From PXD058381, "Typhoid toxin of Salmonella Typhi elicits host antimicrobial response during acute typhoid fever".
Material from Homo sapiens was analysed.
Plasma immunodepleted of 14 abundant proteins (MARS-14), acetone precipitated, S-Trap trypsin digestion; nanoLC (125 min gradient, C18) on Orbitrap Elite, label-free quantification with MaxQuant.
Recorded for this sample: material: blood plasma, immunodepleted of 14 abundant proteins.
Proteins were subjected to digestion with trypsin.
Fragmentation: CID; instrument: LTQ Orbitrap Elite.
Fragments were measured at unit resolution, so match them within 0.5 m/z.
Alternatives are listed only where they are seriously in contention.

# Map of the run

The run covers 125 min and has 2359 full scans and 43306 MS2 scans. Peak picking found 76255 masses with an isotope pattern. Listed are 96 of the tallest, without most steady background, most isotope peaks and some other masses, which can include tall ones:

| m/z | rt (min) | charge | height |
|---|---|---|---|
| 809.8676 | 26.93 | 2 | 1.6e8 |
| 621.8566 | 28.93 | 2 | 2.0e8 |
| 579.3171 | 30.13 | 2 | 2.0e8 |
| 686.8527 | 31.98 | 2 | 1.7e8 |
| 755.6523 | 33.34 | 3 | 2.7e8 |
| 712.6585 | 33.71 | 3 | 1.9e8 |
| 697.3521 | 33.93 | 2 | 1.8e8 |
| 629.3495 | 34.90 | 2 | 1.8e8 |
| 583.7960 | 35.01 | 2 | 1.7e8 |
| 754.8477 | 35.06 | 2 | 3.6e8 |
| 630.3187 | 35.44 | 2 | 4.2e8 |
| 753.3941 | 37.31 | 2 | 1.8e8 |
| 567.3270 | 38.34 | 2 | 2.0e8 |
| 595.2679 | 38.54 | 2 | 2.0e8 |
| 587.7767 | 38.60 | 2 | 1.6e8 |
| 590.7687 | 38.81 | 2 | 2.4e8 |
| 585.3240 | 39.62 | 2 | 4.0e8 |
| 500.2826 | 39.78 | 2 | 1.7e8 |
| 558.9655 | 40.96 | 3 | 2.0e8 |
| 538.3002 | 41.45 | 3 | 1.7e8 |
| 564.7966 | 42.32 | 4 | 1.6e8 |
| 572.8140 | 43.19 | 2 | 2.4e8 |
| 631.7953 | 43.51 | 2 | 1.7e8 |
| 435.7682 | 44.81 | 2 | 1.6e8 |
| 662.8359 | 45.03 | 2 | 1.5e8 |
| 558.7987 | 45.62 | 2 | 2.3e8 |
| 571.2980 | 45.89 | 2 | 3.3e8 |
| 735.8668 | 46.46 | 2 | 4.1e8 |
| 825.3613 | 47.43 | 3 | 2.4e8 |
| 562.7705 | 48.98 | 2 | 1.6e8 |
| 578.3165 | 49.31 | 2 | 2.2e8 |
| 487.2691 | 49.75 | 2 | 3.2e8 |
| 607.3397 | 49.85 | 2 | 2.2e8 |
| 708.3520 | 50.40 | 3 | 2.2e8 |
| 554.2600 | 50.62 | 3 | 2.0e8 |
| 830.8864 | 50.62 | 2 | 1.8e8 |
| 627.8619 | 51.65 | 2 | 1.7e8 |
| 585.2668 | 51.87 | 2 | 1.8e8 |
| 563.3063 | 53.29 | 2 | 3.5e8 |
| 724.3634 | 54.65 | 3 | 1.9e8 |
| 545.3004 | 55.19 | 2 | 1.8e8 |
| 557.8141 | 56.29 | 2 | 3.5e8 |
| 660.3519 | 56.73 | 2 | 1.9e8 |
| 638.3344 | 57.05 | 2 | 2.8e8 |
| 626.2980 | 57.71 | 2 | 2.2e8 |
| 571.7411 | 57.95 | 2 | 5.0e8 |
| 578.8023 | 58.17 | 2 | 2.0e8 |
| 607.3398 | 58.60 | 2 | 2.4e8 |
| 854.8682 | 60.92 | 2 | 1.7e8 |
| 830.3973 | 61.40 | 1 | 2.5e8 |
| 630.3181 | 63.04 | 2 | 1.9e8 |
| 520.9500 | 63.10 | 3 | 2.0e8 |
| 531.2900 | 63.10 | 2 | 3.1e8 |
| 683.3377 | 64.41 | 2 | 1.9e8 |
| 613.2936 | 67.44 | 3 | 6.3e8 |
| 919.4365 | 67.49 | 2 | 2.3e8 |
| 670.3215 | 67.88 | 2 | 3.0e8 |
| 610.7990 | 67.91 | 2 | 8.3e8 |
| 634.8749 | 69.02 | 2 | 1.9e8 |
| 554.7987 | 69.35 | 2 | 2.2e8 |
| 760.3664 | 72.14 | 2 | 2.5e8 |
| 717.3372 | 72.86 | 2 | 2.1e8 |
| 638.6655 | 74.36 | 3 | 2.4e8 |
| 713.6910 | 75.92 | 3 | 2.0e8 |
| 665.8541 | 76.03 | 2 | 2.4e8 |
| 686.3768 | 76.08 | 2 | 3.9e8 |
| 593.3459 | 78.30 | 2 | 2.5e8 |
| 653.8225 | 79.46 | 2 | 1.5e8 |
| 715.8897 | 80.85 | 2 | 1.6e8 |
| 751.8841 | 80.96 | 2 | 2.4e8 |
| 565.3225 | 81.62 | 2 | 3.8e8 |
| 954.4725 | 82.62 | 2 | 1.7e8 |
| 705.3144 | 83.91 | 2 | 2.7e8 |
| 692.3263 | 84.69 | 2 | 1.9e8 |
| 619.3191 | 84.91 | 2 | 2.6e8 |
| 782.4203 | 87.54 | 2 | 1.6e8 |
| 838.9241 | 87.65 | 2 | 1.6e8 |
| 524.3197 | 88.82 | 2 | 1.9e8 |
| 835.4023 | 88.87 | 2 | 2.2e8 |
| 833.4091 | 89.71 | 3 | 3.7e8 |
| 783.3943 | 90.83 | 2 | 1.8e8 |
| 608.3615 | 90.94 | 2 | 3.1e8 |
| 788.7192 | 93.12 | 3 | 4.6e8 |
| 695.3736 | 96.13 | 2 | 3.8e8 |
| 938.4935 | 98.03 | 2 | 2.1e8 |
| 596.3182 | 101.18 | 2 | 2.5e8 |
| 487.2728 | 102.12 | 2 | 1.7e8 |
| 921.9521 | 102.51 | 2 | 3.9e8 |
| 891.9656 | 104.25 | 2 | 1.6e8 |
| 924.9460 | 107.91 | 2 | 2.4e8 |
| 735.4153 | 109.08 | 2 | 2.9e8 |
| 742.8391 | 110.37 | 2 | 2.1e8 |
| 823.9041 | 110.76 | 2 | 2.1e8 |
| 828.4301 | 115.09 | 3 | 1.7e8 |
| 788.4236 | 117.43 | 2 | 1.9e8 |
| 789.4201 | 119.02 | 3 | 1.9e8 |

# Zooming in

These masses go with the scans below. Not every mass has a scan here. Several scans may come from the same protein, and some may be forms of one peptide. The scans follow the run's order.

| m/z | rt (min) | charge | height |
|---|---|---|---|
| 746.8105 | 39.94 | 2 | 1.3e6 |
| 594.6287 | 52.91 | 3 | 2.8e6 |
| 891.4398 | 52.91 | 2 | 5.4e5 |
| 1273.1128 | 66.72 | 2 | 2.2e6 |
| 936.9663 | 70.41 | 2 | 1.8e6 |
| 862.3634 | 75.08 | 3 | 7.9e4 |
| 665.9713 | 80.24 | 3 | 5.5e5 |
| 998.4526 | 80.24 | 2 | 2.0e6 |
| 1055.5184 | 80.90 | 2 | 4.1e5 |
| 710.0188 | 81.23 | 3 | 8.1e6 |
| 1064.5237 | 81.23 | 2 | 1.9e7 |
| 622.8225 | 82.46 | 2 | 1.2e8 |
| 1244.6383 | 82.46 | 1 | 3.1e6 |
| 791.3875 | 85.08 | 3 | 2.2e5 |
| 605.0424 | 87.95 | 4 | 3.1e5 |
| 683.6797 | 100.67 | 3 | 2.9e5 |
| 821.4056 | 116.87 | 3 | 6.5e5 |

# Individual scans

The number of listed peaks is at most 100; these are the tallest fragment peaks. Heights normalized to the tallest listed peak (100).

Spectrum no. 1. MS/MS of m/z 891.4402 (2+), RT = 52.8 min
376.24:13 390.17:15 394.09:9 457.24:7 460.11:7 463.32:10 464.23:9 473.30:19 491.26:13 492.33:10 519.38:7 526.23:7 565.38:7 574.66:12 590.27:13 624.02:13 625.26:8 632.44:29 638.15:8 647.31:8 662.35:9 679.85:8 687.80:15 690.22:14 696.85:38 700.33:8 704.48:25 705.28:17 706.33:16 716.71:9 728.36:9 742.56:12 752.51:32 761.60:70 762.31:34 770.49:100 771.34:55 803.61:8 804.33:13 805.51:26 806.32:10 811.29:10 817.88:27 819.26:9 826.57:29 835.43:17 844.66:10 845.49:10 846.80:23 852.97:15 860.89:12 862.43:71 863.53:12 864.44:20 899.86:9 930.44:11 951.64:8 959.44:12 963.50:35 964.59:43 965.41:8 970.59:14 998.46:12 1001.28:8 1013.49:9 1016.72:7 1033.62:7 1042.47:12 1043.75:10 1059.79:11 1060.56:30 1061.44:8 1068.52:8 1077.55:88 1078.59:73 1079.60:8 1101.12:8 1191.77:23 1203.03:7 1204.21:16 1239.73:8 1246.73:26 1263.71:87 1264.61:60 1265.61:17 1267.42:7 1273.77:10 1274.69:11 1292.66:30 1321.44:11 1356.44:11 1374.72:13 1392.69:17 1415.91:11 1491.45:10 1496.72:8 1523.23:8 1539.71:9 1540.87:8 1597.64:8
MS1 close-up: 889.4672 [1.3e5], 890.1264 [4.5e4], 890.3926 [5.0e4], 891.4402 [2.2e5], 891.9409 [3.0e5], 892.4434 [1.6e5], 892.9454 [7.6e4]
Labelled peaks:
- 376.24: y3
- 590.27: y5
- 704.48: y6
- 805.51: y7
- 862.43: y8
- 963.50: y9
- 1077.55: y10
- 1263.71: y11
- 632.44: y11^2
- 1392.69: y12
- 696.85: y12^2
- 1539.71: y13
- 770.49: y13^2
- 390.17: b3
- 519.38: b4
- 1374.72: y12-18
- 761.60: y13-18^2
- 959.44: b8-18
- 1274.69: b11-17
- 473.30: y4-18 or y9-18^2
- 491.26: y4 or a4
- 1060.56: b9-18 or y10-17
- 806.32: y7 13C
- 863.53: y8 13C
- 1264.61: y11 13C
- 1540.87: y13 13C
Candidates:
1. IEFEWNTGTNVDTKK	90%

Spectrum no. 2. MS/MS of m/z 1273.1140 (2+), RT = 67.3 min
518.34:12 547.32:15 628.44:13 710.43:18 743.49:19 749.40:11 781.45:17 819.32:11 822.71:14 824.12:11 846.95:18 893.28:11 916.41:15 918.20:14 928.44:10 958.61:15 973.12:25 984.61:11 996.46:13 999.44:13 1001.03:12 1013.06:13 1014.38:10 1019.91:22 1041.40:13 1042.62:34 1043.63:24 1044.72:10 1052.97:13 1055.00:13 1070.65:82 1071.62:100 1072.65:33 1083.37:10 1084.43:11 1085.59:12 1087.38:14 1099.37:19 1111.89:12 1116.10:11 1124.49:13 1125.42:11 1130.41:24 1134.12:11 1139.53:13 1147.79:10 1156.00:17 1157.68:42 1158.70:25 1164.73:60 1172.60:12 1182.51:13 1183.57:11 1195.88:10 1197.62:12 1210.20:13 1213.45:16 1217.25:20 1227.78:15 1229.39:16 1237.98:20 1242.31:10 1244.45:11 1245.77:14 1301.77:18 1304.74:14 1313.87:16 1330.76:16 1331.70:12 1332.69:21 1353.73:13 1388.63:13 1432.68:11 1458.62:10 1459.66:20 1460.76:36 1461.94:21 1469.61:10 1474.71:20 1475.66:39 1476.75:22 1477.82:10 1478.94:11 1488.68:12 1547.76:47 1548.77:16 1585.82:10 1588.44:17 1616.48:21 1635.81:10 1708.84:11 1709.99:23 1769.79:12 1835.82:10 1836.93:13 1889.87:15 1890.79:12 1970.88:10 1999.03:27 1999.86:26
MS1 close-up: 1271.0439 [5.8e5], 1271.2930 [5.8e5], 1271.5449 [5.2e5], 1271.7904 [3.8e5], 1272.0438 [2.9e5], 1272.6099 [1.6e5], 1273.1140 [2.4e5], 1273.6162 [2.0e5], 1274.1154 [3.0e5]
Labelled peaks:
- 547.32: y5
- 710.43: y6
- 1085.59: y9
- 1388.63: y12
- 1475.66: y13
- 1889.87: y17
- 743.49: b7
- 1070.65: b10
- 1157.68: b11
- 1460.76: b14
- 1547.76: b15
- 1835.82: b17
- 1999.03: b18
- 1164.73: b21^2
- 1458.62: y13-17
- 628.44: a6
- 1042.62: a10
- 1158.70: b11 13C
- 1461.94: b14 13C
- 1476.75: y13 13C
- 1548.77: b15 13C
- 1836.93: b17 13C
- 1890.79: y17 13C
- 1999.86: b18 13C
Candidates:
1. GMTRPLSTLISSSQ(deam)SC(cam)QYTLDAK	75%
2. GMTRPLSTLISSSQSC(cam)Q(deam)YTLDAK	10%
The doubt is over which residue is modified.

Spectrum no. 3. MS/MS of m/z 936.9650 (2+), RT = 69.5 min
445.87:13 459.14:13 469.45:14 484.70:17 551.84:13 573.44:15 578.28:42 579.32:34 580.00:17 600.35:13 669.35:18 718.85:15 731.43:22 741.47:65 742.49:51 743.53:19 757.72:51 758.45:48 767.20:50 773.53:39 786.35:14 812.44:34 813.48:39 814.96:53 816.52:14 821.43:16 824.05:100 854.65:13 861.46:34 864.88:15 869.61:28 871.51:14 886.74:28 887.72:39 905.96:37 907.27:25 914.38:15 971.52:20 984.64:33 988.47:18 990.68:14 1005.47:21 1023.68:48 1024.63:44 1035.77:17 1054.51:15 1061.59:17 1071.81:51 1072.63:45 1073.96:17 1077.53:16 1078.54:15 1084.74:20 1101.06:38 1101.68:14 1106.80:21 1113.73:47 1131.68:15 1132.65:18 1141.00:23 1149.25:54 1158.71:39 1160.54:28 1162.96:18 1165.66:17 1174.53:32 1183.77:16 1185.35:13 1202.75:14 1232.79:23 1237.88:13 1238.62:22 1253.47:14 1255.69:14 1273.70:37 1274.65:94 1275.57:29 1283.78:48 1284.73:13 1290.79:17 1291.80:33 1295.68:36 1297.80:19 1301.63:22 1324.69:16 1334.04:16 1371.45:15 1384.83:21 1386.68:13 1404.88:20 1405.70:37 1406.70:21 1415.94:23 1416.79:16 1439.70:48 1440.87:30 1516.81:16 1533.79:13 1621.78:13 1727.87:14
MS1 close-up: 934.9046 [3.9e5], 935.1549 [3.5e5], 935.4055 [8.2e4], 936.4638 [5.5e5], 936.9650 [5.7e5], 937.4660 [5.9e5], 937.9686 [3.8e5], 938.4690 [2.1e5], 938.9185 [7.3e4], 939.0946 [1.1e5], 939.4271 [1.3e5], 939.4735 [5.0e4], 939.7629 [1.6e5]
Labelled peaks:
- 578.28: y6
- 741.47: y7
- 812.44: y8
- 984.64: y10
- 1071.81: y11
- 1158.71: y12
- 580.00: y12^2
- 1273.70: y13
- 1404.88: y14
- 1533.79: y15
- 824.05: y16^2
- 469.45: b4
- 600.35: b5
- 1061.59: b10
- 1132.65: b11
- 1295.68: b12
- 1439.70: b14
- 1255.69: y13-18
- 1386.68: y14-18
- 871.51: b8-18
- 1621.78: b16-18
- 1440.87: b14 13C
Candidates:
1. LLLQ(deam)MDSSATAYGSTVSK	85%

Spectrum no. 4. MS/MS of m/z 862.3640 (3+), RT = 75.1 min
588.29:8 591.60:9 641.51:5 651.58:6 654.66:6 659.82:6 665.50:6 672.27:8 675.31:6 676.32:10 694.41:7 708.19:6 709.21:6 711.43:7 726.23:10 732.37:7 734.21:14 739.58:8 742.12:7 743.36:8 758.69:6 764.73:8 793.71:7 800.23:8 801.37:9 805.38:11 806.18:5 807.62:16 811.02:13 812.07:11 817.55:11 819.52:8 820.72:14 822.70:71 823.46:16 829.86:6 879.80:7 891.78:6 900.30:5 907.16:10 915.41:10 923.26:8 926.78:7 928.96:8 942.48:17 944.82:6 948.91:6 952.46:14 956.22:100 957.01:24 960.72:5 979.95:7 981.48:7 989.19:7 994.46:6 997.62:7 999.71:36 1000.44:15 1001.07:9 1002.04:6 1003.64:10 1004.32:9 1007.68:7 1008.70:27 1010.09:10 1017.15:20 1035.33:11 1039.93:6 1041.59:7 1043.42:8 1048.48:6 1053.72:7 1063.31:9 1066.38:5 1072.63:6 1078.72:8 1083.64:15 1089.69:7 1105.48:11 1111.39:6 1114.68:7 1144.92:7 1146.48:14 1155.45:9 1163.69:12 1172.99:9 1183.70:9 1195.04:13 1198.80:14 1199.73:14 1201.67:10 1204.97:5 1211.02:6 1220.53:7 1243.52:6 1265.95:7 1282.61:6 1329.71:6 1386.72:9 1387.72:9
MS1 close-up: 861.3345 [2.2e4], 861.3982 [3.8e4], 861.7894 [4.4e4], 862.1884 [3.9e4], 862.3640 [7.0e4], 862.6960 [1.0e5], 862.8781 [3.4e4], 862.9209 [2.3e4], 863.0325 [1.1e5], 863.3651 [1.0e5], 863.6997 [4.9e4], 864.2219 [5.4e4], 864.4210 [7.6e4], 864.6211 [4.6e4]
Labelled peaks:
- 726.23: y6
- 952.46: y8
- 1083.64: y9
- 1329.71: y11
- 1386.72: y12
- 822.70: y15^2
- 956.22: y18^2
- 1035.33: y20^2
- 588.29: b7
- 675.31: b8
- 942.48: b11
- 817.55: b18^2
- 591.60: b14-18^2
- 999.71: y19^2 or b12
Candidates:
1. GISTSAASPAVGTVGMDMD(-h2o)EDDDFSK	30%
2. GISTSAASPAVGTVGMDMDEDDD(-h2o)FSK	15%
3. GISTSAASPAVGTVGMDMDED(-h2o)DDFSK	15%
4. GISTSAASPAVGTVGMDMDEDD(-h2o)DFSK	15%
The doubt is over which residue is modified.

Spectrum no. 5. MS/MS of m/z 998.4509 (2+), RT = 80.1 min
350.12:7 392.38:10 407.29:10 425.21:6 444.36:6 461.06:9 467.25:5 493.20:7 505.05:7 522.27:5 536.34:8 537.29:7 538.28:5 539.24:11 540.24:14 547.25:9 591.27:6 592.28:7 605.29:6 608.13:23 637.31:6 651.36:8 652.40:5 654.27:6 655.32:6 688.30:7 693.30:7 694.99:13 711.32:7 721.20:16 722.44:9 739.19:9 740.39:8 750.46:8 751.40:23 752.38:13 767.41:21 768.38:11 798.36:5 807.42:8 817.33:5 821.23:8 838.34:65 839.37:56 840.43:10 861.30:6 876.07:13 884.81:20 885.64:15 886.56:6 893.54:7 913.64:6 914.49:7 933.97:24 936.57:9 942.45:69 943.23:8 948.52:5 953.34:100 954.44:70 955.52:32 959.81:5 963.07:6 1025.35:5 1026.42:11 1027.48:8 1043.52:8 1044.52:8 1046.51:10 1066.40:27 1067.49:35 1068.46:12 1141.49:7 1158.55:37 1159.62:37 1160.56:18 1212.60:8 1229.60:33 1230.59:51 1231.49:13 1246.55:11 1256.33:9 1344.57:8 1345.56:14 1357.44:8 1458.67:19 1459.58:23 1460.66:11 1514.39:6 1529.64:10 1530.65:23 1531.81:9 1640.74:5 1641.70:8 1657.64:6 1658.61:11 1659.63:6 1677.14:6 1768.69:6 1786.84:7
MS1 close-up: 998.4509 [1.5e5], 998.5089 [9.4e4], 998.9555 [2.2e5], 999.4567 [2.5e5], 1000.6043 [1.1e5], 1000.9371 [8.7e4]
Labelled peaks:
- 751.40: y5
- 838.34: y6
- 953.34: y7
- 1066.40: y8
- 1229.60: y9
- 1344.57: y10
- 1458.67: y11
- 1529.64: y12
- 1657.64: y13
- 893.54: y14^2
- 467.25: b4
- 538.28: b5
- 652.40: b6
- 767.41: b7
- 1043.52: b9
- 1158.55: b10
- 1212.60: y9-17
- 1640.74: y13-17
- 1768.69: y14-17
- 750.46: b7-17
- 1026.42: b9-17
- 1141.49: b10-17
- 752.38: y5 13C
- 768.38: b7 13C
- 954.44: y7 13C
- 1027.48: b9-17 13C
Candidates:
1. LPQQANDYLN(deam)SFNWER	90%
2. LPQQANDYLNSFN(deam)WER	10%
The doubt is over which residue is modified.

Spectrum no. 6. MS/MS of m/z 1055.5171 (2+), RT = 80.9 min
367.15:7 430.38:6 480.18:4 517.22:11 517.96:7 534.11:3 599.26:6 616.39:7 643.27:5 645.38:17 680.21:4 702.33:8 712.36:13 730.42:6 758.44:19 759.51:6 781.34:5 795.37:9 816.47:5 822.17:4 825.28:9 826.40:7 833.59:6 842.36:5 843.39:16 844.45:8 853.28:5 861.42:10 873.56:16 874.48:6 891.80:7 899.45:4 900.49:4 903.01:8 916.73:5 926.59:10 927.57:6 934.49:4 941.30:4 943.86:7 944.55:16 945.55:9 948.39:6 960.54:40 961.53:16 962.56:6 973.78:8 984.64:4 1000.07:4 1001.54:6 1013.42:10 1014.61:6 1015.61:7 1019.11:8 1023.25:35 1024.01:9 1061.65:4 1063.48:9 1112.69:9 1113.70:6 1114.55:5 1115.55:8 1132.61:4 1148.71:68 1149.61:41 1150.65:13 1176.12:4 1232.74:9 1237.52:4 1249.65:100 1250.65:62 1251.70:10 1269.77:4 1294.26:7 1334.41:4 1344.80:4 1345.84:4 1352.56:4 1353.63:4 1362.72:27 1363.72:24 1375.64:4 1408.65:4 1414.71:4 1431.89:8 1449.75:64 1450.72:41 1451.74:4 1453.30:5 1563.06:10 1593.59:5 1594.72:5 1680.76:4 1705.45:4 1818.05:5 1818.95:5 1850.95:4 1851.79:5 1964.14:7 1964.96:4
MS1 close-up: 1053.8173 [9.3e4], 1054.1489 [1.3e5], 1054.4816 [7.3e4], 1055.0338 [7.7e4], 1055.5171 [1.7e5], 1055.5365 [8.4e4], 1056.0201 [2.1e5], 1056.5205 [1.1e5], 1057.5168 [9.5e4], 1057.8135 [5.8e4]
Labelled peaks:
- 430.38: y4
- 517.22: y5
- 645.38: y6
- 758.44: y7
- 873.56: y8
- 960.54: y9
- 1061.65: y10
- 1148.71: y11
- 1249.65: y12
- 1362.72: y13
- 1449.75: y14
- 1818.05: y18
- 861.42: b8
- 1237.52: b12
- 1352.56: b13
- 1593.59: b15
- 1680.76: b16
- 1850.95: b18
- 1344.80: y13-18
- 643.27: b6-18
- 730.42: b7-18
- 843.39: b8-18
- 944.55: b9-18
- 1132.61: b11-18
- 934.49: a9
- 759.51: y7 13C
- 844.45: b8-18 13C
- 874.48: y8 13C
- 945.55: b9-18 13C
- 961.53: y9 13C
- 1149.61: y11 13C
- 1250.65: y12 13C
- 1353.63: b13 13C
- 1363.72: y13 13C
- 1450.72: y14 13C
- 1594.72: b15 13C
- 1818.95: y18 13C
- 1851.79: b18 13C
Candidates:
1. YED(-h2o)GTLSLTSTSDLQSGIIK	50%
2. YEDGT(-h2o)LSLTSTSDLQSGIIK	30%
3. YE(-h2o)DGTLSLTSTSDLQSGIIK	5%
The doubt is over which residue is modified.

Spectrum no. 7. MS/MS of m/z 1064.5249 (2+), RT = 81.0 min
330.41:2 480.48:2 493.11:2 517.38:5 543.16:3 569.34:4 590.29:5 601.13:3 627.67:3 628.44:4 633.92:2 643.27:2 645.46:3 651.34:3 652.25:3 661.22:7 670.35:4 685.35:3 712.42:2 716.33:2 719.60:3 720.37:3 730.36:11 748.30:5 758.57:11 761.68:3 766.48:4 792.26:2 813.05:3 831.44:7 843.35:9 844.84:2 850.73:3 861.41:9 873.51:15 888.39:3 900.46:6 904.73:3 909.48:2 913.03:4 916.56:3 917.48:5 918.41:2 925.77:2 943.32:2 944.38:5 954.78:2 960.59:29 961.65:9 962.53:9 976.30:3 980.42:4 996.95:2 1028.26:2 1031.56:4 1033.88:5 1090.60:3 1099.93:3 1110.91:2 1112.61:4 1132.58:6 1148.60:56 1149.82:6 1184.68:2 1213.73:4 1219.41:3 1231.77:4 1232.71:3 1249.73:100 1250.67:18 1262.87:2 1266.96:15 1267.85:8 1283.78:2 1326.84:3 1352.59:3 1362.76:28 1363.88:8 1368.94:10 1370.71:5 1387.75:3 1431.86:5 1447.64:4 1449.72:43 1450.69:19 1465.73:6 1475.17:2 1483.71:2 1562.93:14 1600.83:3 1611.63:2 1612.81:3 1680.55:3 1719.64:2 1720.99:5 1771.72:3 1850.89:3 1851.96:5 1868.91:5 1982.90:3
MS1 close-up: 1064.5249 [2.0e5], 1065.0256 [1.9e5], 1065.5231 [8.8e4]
Labelled peaks:
- 517.38: y5
- 645.46: y6
- 758.57: y7
- 873.51: y8
- 960.59: y9
- 1148.60: y11
- 1249.73: y12
- 1362.76: y13
- 1449.72: y14
- 1562.93: y15
- 1720.99: y17
- 766.48: b7
- 980.42: b9
- 1370.71: b13
- 1483.71: b14
- 1868.91: b18
- 628.44: y6-17
- 1231.77: y12-18
- 1431.86: y14-18
- 661.22: b6-18
- 748.30: b7-18
- 861.41: b8-18
- 1352.59: b13-18
- 1465.73: b14-18
- 1850.89: b18-18
- 1851.96: b18-17
- 651.34: a6
- 961.65: y9 13C
- 1250.67: y12 13C
- 1363.88: y13 13C
- 1450.69: y14 13C
Candidates:
1. YEDGTLSLTSTSDLQSGIIK	99%

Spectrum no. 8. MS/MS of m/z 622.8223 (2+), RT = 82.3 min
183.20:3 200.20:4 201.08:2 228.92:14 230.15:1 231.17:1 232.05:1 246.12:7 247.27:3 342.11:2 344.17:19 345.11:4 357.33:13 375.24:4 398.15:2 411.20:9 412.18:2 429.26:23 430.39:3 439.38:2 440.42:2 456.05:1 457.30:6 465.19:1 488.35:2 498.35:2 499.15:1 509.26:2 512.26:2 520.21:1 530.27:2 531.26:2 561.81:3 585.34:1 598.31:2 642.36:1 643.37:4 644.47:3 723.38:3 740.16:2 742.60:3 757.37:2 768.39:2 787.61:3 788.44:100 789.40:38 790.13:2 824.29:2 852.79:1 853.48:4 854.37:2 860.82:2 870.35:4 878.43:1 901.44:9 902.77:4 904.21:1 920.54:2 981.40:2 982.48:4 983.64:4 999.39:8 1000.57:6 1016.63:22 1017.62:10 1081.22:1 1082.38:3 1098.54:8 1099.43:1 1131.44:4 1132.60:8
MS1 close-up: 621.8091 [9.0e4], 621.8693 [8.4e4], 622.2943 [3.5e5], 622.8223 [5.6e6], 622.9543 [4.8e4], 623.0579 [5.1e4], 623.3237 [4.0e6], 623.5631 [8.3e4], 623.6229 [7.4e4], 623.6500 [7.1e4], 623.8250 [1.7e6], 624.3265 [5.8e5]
Labelled peaks:
- 246.12: y2
- 375.24: y3
- 788.44: y6
- 901.44: y7
- 1016.63: y8
- 1131.44: y9
- 228.92: b2
- 344.17: b3
- 457.30: b4
- 643.37: b5
- 870.35: b7
- 999.39: b8
- 1098.54: b9
- 357.33: y3-18
- 439.38: b4-18
- 853.48: b7-17
- 981.40: b8-18
- 982.48: b8-17
- 429.26: a4
- 789.40: y6 13C
- 854.37: b7-17 13C
- 1000.57: b8 13C
- 1017.62: y8 13C
- 1099.43: b9 13C
Candidates:
1. IDDIWNLEVK	99%

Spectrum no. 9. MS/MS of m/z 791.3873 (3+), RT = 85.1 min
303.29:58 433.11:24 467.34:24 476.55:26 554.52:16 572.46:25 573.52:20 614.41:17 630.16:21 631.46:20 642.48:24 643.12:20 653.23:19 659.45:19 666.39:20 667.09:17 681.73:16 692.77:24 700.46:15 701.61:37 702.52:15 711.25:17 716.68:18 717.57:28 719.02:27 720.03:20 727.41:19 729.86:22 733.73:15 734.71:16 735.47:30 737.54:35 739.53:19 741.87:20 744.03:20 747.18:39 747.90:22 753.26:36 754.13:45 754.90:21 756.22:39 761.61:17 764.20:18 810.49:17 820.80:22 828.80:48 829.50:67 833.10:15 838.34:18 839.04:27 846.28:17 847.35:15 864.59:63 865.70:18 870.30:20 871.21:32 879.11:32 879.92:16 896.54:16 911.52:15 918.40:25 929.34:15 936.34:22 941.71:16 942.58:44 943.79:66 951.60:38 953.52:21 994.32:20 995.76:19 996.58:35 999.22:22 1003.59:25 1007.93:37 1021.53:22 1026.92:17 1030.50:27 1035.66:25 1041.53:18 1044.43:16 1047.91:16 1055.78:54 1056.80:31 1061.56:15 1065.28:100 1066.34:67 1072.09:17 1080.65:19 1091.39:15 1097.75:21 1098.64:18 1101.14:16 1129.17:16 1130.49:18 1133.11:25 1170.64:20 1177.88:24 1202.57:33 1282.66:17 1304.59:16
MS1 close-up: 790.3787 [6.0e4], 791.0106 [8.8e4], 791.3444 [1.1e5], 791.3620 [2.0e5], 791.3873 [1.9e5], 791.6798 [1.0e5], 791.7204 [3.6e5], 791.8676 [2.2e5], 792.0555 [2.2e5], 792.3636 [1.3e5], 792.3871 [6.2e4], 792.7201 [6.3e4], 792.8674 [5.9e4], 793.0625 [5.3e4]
Labelled peaks:
- 303.29: y2
- 572.46: y5
- 659.45: y6
- 942.58: y9
- 1055.78: y10
- 1202.57: y11
- 829.50: y15^2
- 879.11: y16^2
- 943.79: y17^2
- 1007.93: y18^2
- 1065.28: y19^2
- 1129.17: y20^2
- 753.26: y20^3
- 941.71: b8
- 1170.64: b10
- 1035.66: b19^2
- 642.48: y6-17
- 810.49: b7-18
- 1056.80: y10 13C
Candidates:
1. DKDQEVLLQTFLD(-h2o)DASPGDKR	45%
2. DKDQEVLLQTFLDD(-h2o)ASPGDKR	35%
3. DKDQEVLLQTFLDDASPGD(-h2o)KR	5%
The doubt is over which residue is modified.

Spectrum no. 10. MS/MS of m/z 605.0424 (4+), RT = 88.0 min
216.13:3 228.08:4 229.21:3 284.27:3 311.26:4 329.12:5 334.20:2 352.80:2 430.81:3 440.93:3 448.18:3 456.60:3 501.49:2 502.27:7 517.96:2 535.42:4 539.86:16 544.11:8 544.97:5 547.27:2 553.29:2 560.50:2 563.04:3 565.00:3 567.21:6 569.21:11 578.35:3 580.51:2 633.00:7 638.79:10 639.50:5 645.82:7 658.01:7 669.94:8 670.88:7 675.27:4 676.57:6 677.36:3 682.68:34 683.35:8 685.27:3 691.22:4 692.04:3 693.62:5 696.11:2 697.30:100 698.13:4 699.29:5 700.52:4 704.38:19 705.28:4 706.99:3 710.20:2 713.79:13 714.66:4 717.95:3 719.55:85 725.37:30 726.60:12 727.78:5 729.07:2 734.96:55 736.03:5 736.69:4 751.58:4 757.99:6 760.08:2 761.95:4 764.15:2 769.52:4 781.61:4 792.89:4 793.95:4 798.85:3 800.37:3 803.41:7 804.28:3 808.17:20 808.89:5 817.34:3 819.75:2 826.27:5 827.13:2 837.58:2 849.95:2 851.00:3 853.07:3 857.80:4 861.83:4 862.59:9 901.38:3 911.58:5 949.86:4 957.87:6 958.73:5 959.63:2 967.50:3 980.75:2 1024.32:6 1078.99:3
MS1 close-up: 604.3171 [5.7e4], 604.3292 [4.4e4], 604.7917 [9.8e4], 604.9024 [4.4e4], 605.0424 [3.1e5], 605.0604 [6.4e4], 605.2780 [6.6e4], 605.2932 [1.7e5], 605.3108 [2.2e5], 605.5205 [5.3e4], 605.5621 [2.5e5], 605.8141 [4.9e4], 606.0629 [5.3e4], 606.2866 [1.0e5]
Labelled peaks:
- 567.21: y5
- 719.55: y13^2
- 638.79: y17^3
- 682.68: y18^3
- 725.37: y19^3
- 697.30: b12^2
- 862.59: y8-18
- 713.79: b20-18^3
Candidates:
1. SGVQMNTNFFHESGLEAHVALK picked at isotope +1	70%
2. SGVQMNTN(deam)FFHESGLEAHVALK	10%

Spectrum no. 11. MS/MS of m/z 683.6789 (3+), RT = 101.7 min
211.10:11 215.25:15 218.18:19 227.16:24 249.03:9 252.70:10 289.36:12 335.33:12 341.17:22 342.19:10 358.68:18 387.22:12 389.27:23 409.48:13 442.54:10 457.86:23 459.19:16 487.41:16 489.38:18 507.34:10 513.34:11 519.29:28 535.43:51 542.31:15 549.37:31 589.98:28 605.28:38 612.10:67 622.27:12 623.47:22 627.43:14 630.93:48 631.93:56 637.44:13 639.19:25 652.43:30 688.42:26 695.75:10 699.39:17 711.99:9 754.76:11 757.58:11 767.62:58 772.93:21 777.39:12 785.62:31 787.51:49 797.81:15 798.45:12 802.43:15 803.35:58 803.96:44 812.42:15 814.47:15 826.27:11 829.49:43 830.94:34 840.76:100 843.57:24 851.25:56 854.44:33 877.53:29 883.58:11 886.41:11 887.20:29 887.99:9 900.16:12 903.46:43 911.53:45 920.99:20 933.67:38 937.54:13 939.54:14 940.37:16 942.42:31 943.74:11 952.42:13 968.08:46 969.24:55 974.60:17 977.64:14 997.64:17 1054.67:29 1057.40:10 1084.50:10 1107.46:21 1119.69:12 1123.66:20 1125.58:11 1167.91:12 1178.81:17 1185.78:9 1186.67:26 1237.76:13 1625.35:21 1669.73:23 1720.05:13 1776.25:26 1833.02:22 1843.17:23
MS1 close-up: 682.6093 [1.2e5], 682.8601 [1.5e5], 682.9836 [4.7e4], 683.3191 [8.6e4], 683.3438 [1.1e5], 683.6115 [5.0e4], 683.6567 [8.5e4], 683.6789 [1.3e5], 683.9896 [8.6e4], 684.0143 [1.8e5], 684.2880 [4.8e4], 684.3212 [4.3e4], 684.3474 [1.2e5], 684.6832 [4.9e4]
Labelled peaks:
- 757.58: y7
- 942.42: y9
- 797.81: y14^2
- 968.08: y17^2
- 802.43: b14^2
- 227.16: y2-17
- 341.17: y3-17
- 699.39: b6-17
- 814.47: b7-17
- 637.44: b11-18^2
- 215.25: a2
- 688.42: a6
Candidates:
1. LEVLNFDFQANAQLSNPK picked at isotope +1	50%
2. LEVLNFDFQ(deam)ANAQLSNPK	5%
Deamidation and a 13C precursor both add about 1 Da.

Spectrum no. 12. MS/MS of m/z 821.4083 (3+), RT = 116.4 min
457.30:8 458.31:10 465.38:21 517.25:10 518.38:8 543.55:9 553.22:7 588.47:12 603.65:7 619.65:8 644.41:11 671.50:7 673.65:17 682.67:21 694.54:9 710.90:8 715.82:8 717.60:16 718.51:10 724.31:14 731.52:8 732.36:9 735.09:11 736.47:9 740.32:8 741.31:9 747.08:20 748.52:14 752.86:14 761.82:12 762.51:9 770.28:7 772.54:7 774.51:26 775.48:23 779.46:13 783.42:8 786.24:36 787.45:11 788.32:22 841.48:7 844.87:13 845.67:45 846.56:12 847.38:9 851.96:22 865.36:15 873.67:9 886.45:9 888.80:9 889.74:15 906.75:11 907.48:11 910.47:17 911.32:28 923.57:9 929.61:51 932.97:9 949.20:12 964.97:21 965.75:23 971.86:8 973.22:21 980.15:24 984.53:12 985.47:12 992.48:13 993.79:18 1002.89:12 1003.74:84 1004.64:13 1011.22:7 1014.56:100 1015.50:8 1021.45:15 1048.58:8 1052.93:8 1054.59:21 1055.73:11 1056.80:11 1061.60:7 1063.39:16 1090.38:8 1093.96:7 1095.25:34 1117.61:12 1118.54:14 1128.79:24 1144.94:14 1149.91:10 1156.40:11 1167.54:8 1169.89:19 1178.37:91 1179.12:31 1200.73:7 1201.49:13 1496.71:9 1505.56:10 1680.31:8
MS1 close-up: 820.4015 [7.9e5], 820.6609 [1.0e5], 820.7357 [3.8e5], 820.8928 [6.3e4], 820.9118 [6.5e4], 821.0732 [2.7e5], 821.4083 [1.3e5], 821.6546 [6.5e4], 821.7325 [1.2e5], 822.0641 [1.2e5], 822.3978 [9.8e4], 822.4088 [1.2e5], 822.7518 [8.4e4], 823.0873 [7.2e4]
Labelled peaks:
- 517.25: y4
- 588.47: y5
- 774.51: y7
- 992.48: y9
- 732.36: y13^2
- 910.47: y16^2
- 1003.74: y17^2
- 1117.61: y19^2
- 457.30: b4
- 873.67: b15^2
- 1144.94: b20^2
- 740.32: b6-17
Candidates:
1. IDDIWNLEVKEN(deam)FAGEATLQR	80%
2. IDDIWN(deam)LEVKENFAGEATLQR	15%
The doubt is over which residue is modified.

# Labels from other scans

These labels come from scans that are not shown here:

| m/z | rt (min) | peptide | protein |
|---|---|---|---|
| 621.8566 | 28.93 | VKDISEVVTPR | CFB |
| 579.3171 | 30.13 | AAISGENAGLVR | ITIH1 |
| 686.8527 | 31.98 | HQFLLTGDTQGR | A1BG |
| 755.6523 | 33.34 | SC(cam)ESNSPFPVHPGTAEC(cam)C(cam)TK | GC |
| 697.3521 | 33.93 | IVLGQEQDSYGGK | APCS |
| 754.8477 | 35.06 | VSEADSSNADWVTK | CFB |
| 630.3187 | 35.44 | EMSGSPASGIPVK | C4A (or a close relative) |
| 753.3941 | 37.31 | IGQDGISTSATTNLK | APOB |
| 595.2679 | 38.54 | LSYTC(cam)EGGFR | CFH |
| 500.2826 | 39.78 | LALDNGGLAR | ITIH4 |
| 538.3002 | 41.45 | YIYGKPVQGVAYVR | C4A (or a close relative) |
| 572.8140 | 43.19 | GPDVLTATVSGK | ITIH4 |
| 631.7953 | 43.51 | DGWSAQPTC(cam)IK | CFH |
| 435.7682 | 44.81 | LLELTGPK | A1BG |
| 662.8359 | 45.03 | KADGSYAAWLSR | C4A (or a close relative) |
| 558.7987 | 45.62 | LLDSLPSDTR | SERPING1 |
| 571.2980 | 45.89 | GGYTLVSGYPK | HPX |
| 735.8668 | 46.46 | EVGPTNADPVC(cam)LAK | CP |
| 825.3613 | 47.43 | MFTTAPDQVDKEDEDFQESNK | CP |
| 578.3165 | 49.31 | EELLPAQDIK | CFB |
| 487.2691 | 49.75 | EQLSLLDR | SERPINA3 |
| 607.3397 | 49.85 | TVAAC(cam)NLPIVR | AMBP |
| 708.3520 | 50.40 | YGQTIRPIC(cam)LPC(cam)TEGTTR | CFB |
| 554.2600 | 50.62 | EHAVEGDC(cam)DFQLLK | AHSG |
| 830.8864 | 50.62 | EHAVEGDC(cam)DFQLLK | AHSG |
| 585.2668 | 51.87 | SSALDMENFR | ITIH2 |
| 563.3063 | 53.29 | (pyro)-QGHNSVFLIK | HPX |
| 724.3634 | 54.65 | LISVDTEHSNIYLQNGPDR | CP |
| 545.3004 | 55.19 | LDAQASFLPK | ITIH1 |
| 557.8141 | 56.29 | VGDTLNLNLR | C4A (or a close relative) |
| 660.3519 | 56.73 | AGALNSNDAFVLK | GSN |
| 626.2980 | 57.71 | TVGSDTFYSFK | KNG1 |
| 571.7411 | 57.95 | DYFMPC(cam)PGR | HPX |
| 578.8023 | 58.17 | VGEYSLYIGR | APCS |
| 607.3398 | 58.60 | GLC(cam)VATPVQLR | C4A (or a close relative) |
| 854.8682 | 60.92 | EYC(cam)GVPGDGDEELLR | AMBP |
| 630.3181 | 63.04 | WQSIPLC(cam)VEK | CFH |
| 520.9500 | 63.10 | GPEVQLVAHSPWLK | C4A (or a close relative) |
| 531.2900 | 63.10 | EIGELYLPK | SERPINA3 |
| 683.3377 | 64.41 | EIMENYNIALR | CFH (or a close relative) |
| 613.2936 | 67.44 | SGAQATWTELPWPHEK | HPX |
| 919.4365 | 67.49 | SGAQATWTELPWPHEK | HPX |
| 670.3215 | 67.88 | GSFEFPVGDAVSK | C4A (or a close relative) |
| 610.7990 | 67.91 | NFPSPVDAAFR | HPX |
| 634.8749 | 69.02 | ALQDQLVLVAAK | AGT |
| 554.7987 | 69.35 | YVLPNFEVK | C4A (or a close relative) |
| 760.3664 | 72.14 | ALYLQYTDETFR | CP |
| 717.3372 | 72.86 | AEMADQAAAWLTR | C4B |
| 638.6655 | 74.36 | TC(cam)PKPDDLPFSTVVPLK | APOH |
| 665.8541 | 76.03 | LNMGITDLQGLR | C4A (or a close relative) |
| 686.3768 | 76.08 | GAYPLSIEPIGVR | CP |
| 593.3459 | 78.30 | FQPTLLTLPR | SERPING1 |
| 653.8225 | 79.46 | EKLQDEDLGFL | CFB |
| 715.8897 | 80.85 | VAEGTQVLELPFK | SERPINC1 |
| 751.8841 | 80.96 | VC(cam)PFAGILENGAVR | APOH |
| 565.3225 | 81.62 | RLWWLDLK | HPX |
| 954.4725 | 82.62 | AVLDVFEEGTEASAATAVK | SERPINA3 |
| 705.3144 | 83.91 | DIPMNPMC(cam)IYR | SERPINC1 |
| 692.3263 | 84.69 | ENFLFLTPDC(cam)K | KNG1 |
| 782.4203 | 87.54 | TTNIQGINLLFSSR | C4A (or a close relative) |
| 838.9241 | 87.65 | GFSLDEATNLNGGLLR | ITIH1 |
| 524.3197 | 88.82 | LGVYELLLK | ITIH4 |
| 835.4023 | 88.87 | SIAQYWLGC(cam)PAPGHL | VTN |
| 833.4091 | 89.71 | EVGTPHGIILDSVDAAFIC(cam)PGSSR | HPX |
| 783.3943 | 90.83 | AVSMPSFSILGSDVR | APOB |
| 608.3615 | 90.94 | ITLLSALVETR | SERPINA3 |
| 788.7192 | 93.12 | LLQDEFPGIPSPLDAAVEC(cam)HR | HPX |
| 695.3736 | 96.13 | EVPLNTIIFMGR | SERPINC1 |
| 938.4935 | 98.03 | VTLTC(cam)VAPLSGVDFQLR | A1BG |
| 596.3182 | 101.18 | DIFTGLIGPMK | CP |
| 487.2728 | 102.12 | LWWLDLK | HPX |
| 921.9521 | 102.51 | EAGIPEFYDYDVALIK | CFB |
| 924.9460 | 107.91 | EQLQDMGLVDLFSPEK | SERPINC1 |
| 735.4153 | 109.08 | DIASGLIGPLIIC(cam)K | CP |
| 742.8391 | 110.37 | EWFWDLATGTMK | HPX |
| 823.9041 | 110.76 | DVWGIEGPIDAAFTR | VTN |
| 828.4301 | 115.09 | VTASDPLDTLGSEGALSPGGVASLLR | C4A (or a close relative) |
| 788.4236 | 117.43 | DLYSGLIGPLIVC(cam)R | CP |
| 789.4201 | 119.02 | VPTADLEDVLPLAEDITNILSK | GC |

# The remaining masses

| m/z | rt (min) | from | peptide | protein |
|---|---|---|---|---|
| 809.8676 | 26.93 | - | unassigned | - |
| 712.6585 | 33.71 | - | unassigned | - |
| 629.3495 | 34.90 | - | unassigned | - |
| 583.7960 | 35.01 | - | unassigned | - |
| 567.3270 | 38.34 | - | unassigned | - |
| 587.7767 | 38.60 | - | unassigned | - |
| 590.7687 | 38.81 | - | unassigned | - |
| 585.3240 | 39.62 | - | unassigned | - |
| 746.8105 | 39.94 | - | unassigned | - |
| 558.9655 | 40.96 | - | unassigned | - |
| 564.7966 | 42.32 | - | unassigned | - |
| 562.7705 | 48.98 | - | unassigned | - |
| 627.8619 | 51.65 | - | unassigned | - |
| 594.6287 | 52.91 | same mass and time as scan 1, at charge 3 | IEFEWNTGTNVDTKK | APOB |
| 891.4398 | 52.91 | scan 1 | IEFEWNTGTNVDTKK | APOB |
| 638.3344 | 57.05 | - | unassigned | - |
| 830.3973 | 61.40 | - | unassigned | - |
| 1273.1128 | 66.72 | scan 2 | GMTRPLSTLISSSQ(deam)SC(cam)QYTLDAK (site uncertain) | APOB |
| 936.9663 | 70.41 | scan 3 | LLLQ(deam)MDSSATAYGSTVSK | APOB |
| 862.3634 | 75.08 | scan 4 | GISTSAASPAVGTVGMDMD(-h2o)EDDDFSK (only a guess) | APOB, if the peptide is right |
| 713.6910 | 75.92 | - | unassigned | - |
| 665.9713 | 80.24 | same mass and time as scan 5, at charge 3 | LPQQANDYLN(deam)SFNWER (site uncertain) | APOB |
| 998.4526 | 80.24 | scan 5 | LPQQANDYLN(deam)SFNWER (site uncertain) | APOB |
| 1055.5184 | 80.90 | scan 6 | YED(-h2o)GTLSLTSTSDLQSGIIK (site uncertain) | APOB |
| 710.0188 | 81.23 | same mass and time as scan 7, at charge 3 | YEDGTLSLTSTSDLQSGIIK | APOB |
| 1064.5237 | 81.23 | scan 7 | YEDGTLSLTSTSDLQSGIIK | APOB |
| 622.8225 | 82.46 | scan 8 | IDDIWNLEVK | APOB |
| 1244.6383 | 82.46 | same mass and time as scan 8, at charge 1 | IDDIWNLEVK | APOB |
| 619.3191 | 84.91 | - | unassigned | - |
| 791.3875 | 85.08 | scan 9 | DKDQEVLLQTFLD(-h2o)DASPGDKR (site uncertain) | APOB |
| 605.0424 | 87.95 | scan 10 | SGVQMNTNFFHESGLEAHVALK picked at isotope +1 (modification uncertain) | APOB |
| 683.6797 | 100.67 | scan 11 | LEVLNFDFQANAQLSNPK picked at isotope +1 (uncertain) | APOB, if the peptide is right |
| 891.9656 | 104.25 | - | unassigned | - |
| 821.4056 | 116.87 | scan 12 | IDDIWNLEVKEN(deam)FAGEATLQR (site uncertain) | APOB |

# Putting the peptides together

- Scans 1, 2, 3, 5, 6, 7, 8, 9, 10 and 12: 9 peptides of Apolipoprotein B-100 (APOB, P04114). These scans cover residues 230-252, 538-558, 897-918, 1146-1163, 1174-1188, 1537-1556, 2118-2133 and 3538-3558 of its 4563 residues. Scans 4 and 11 may belong here too.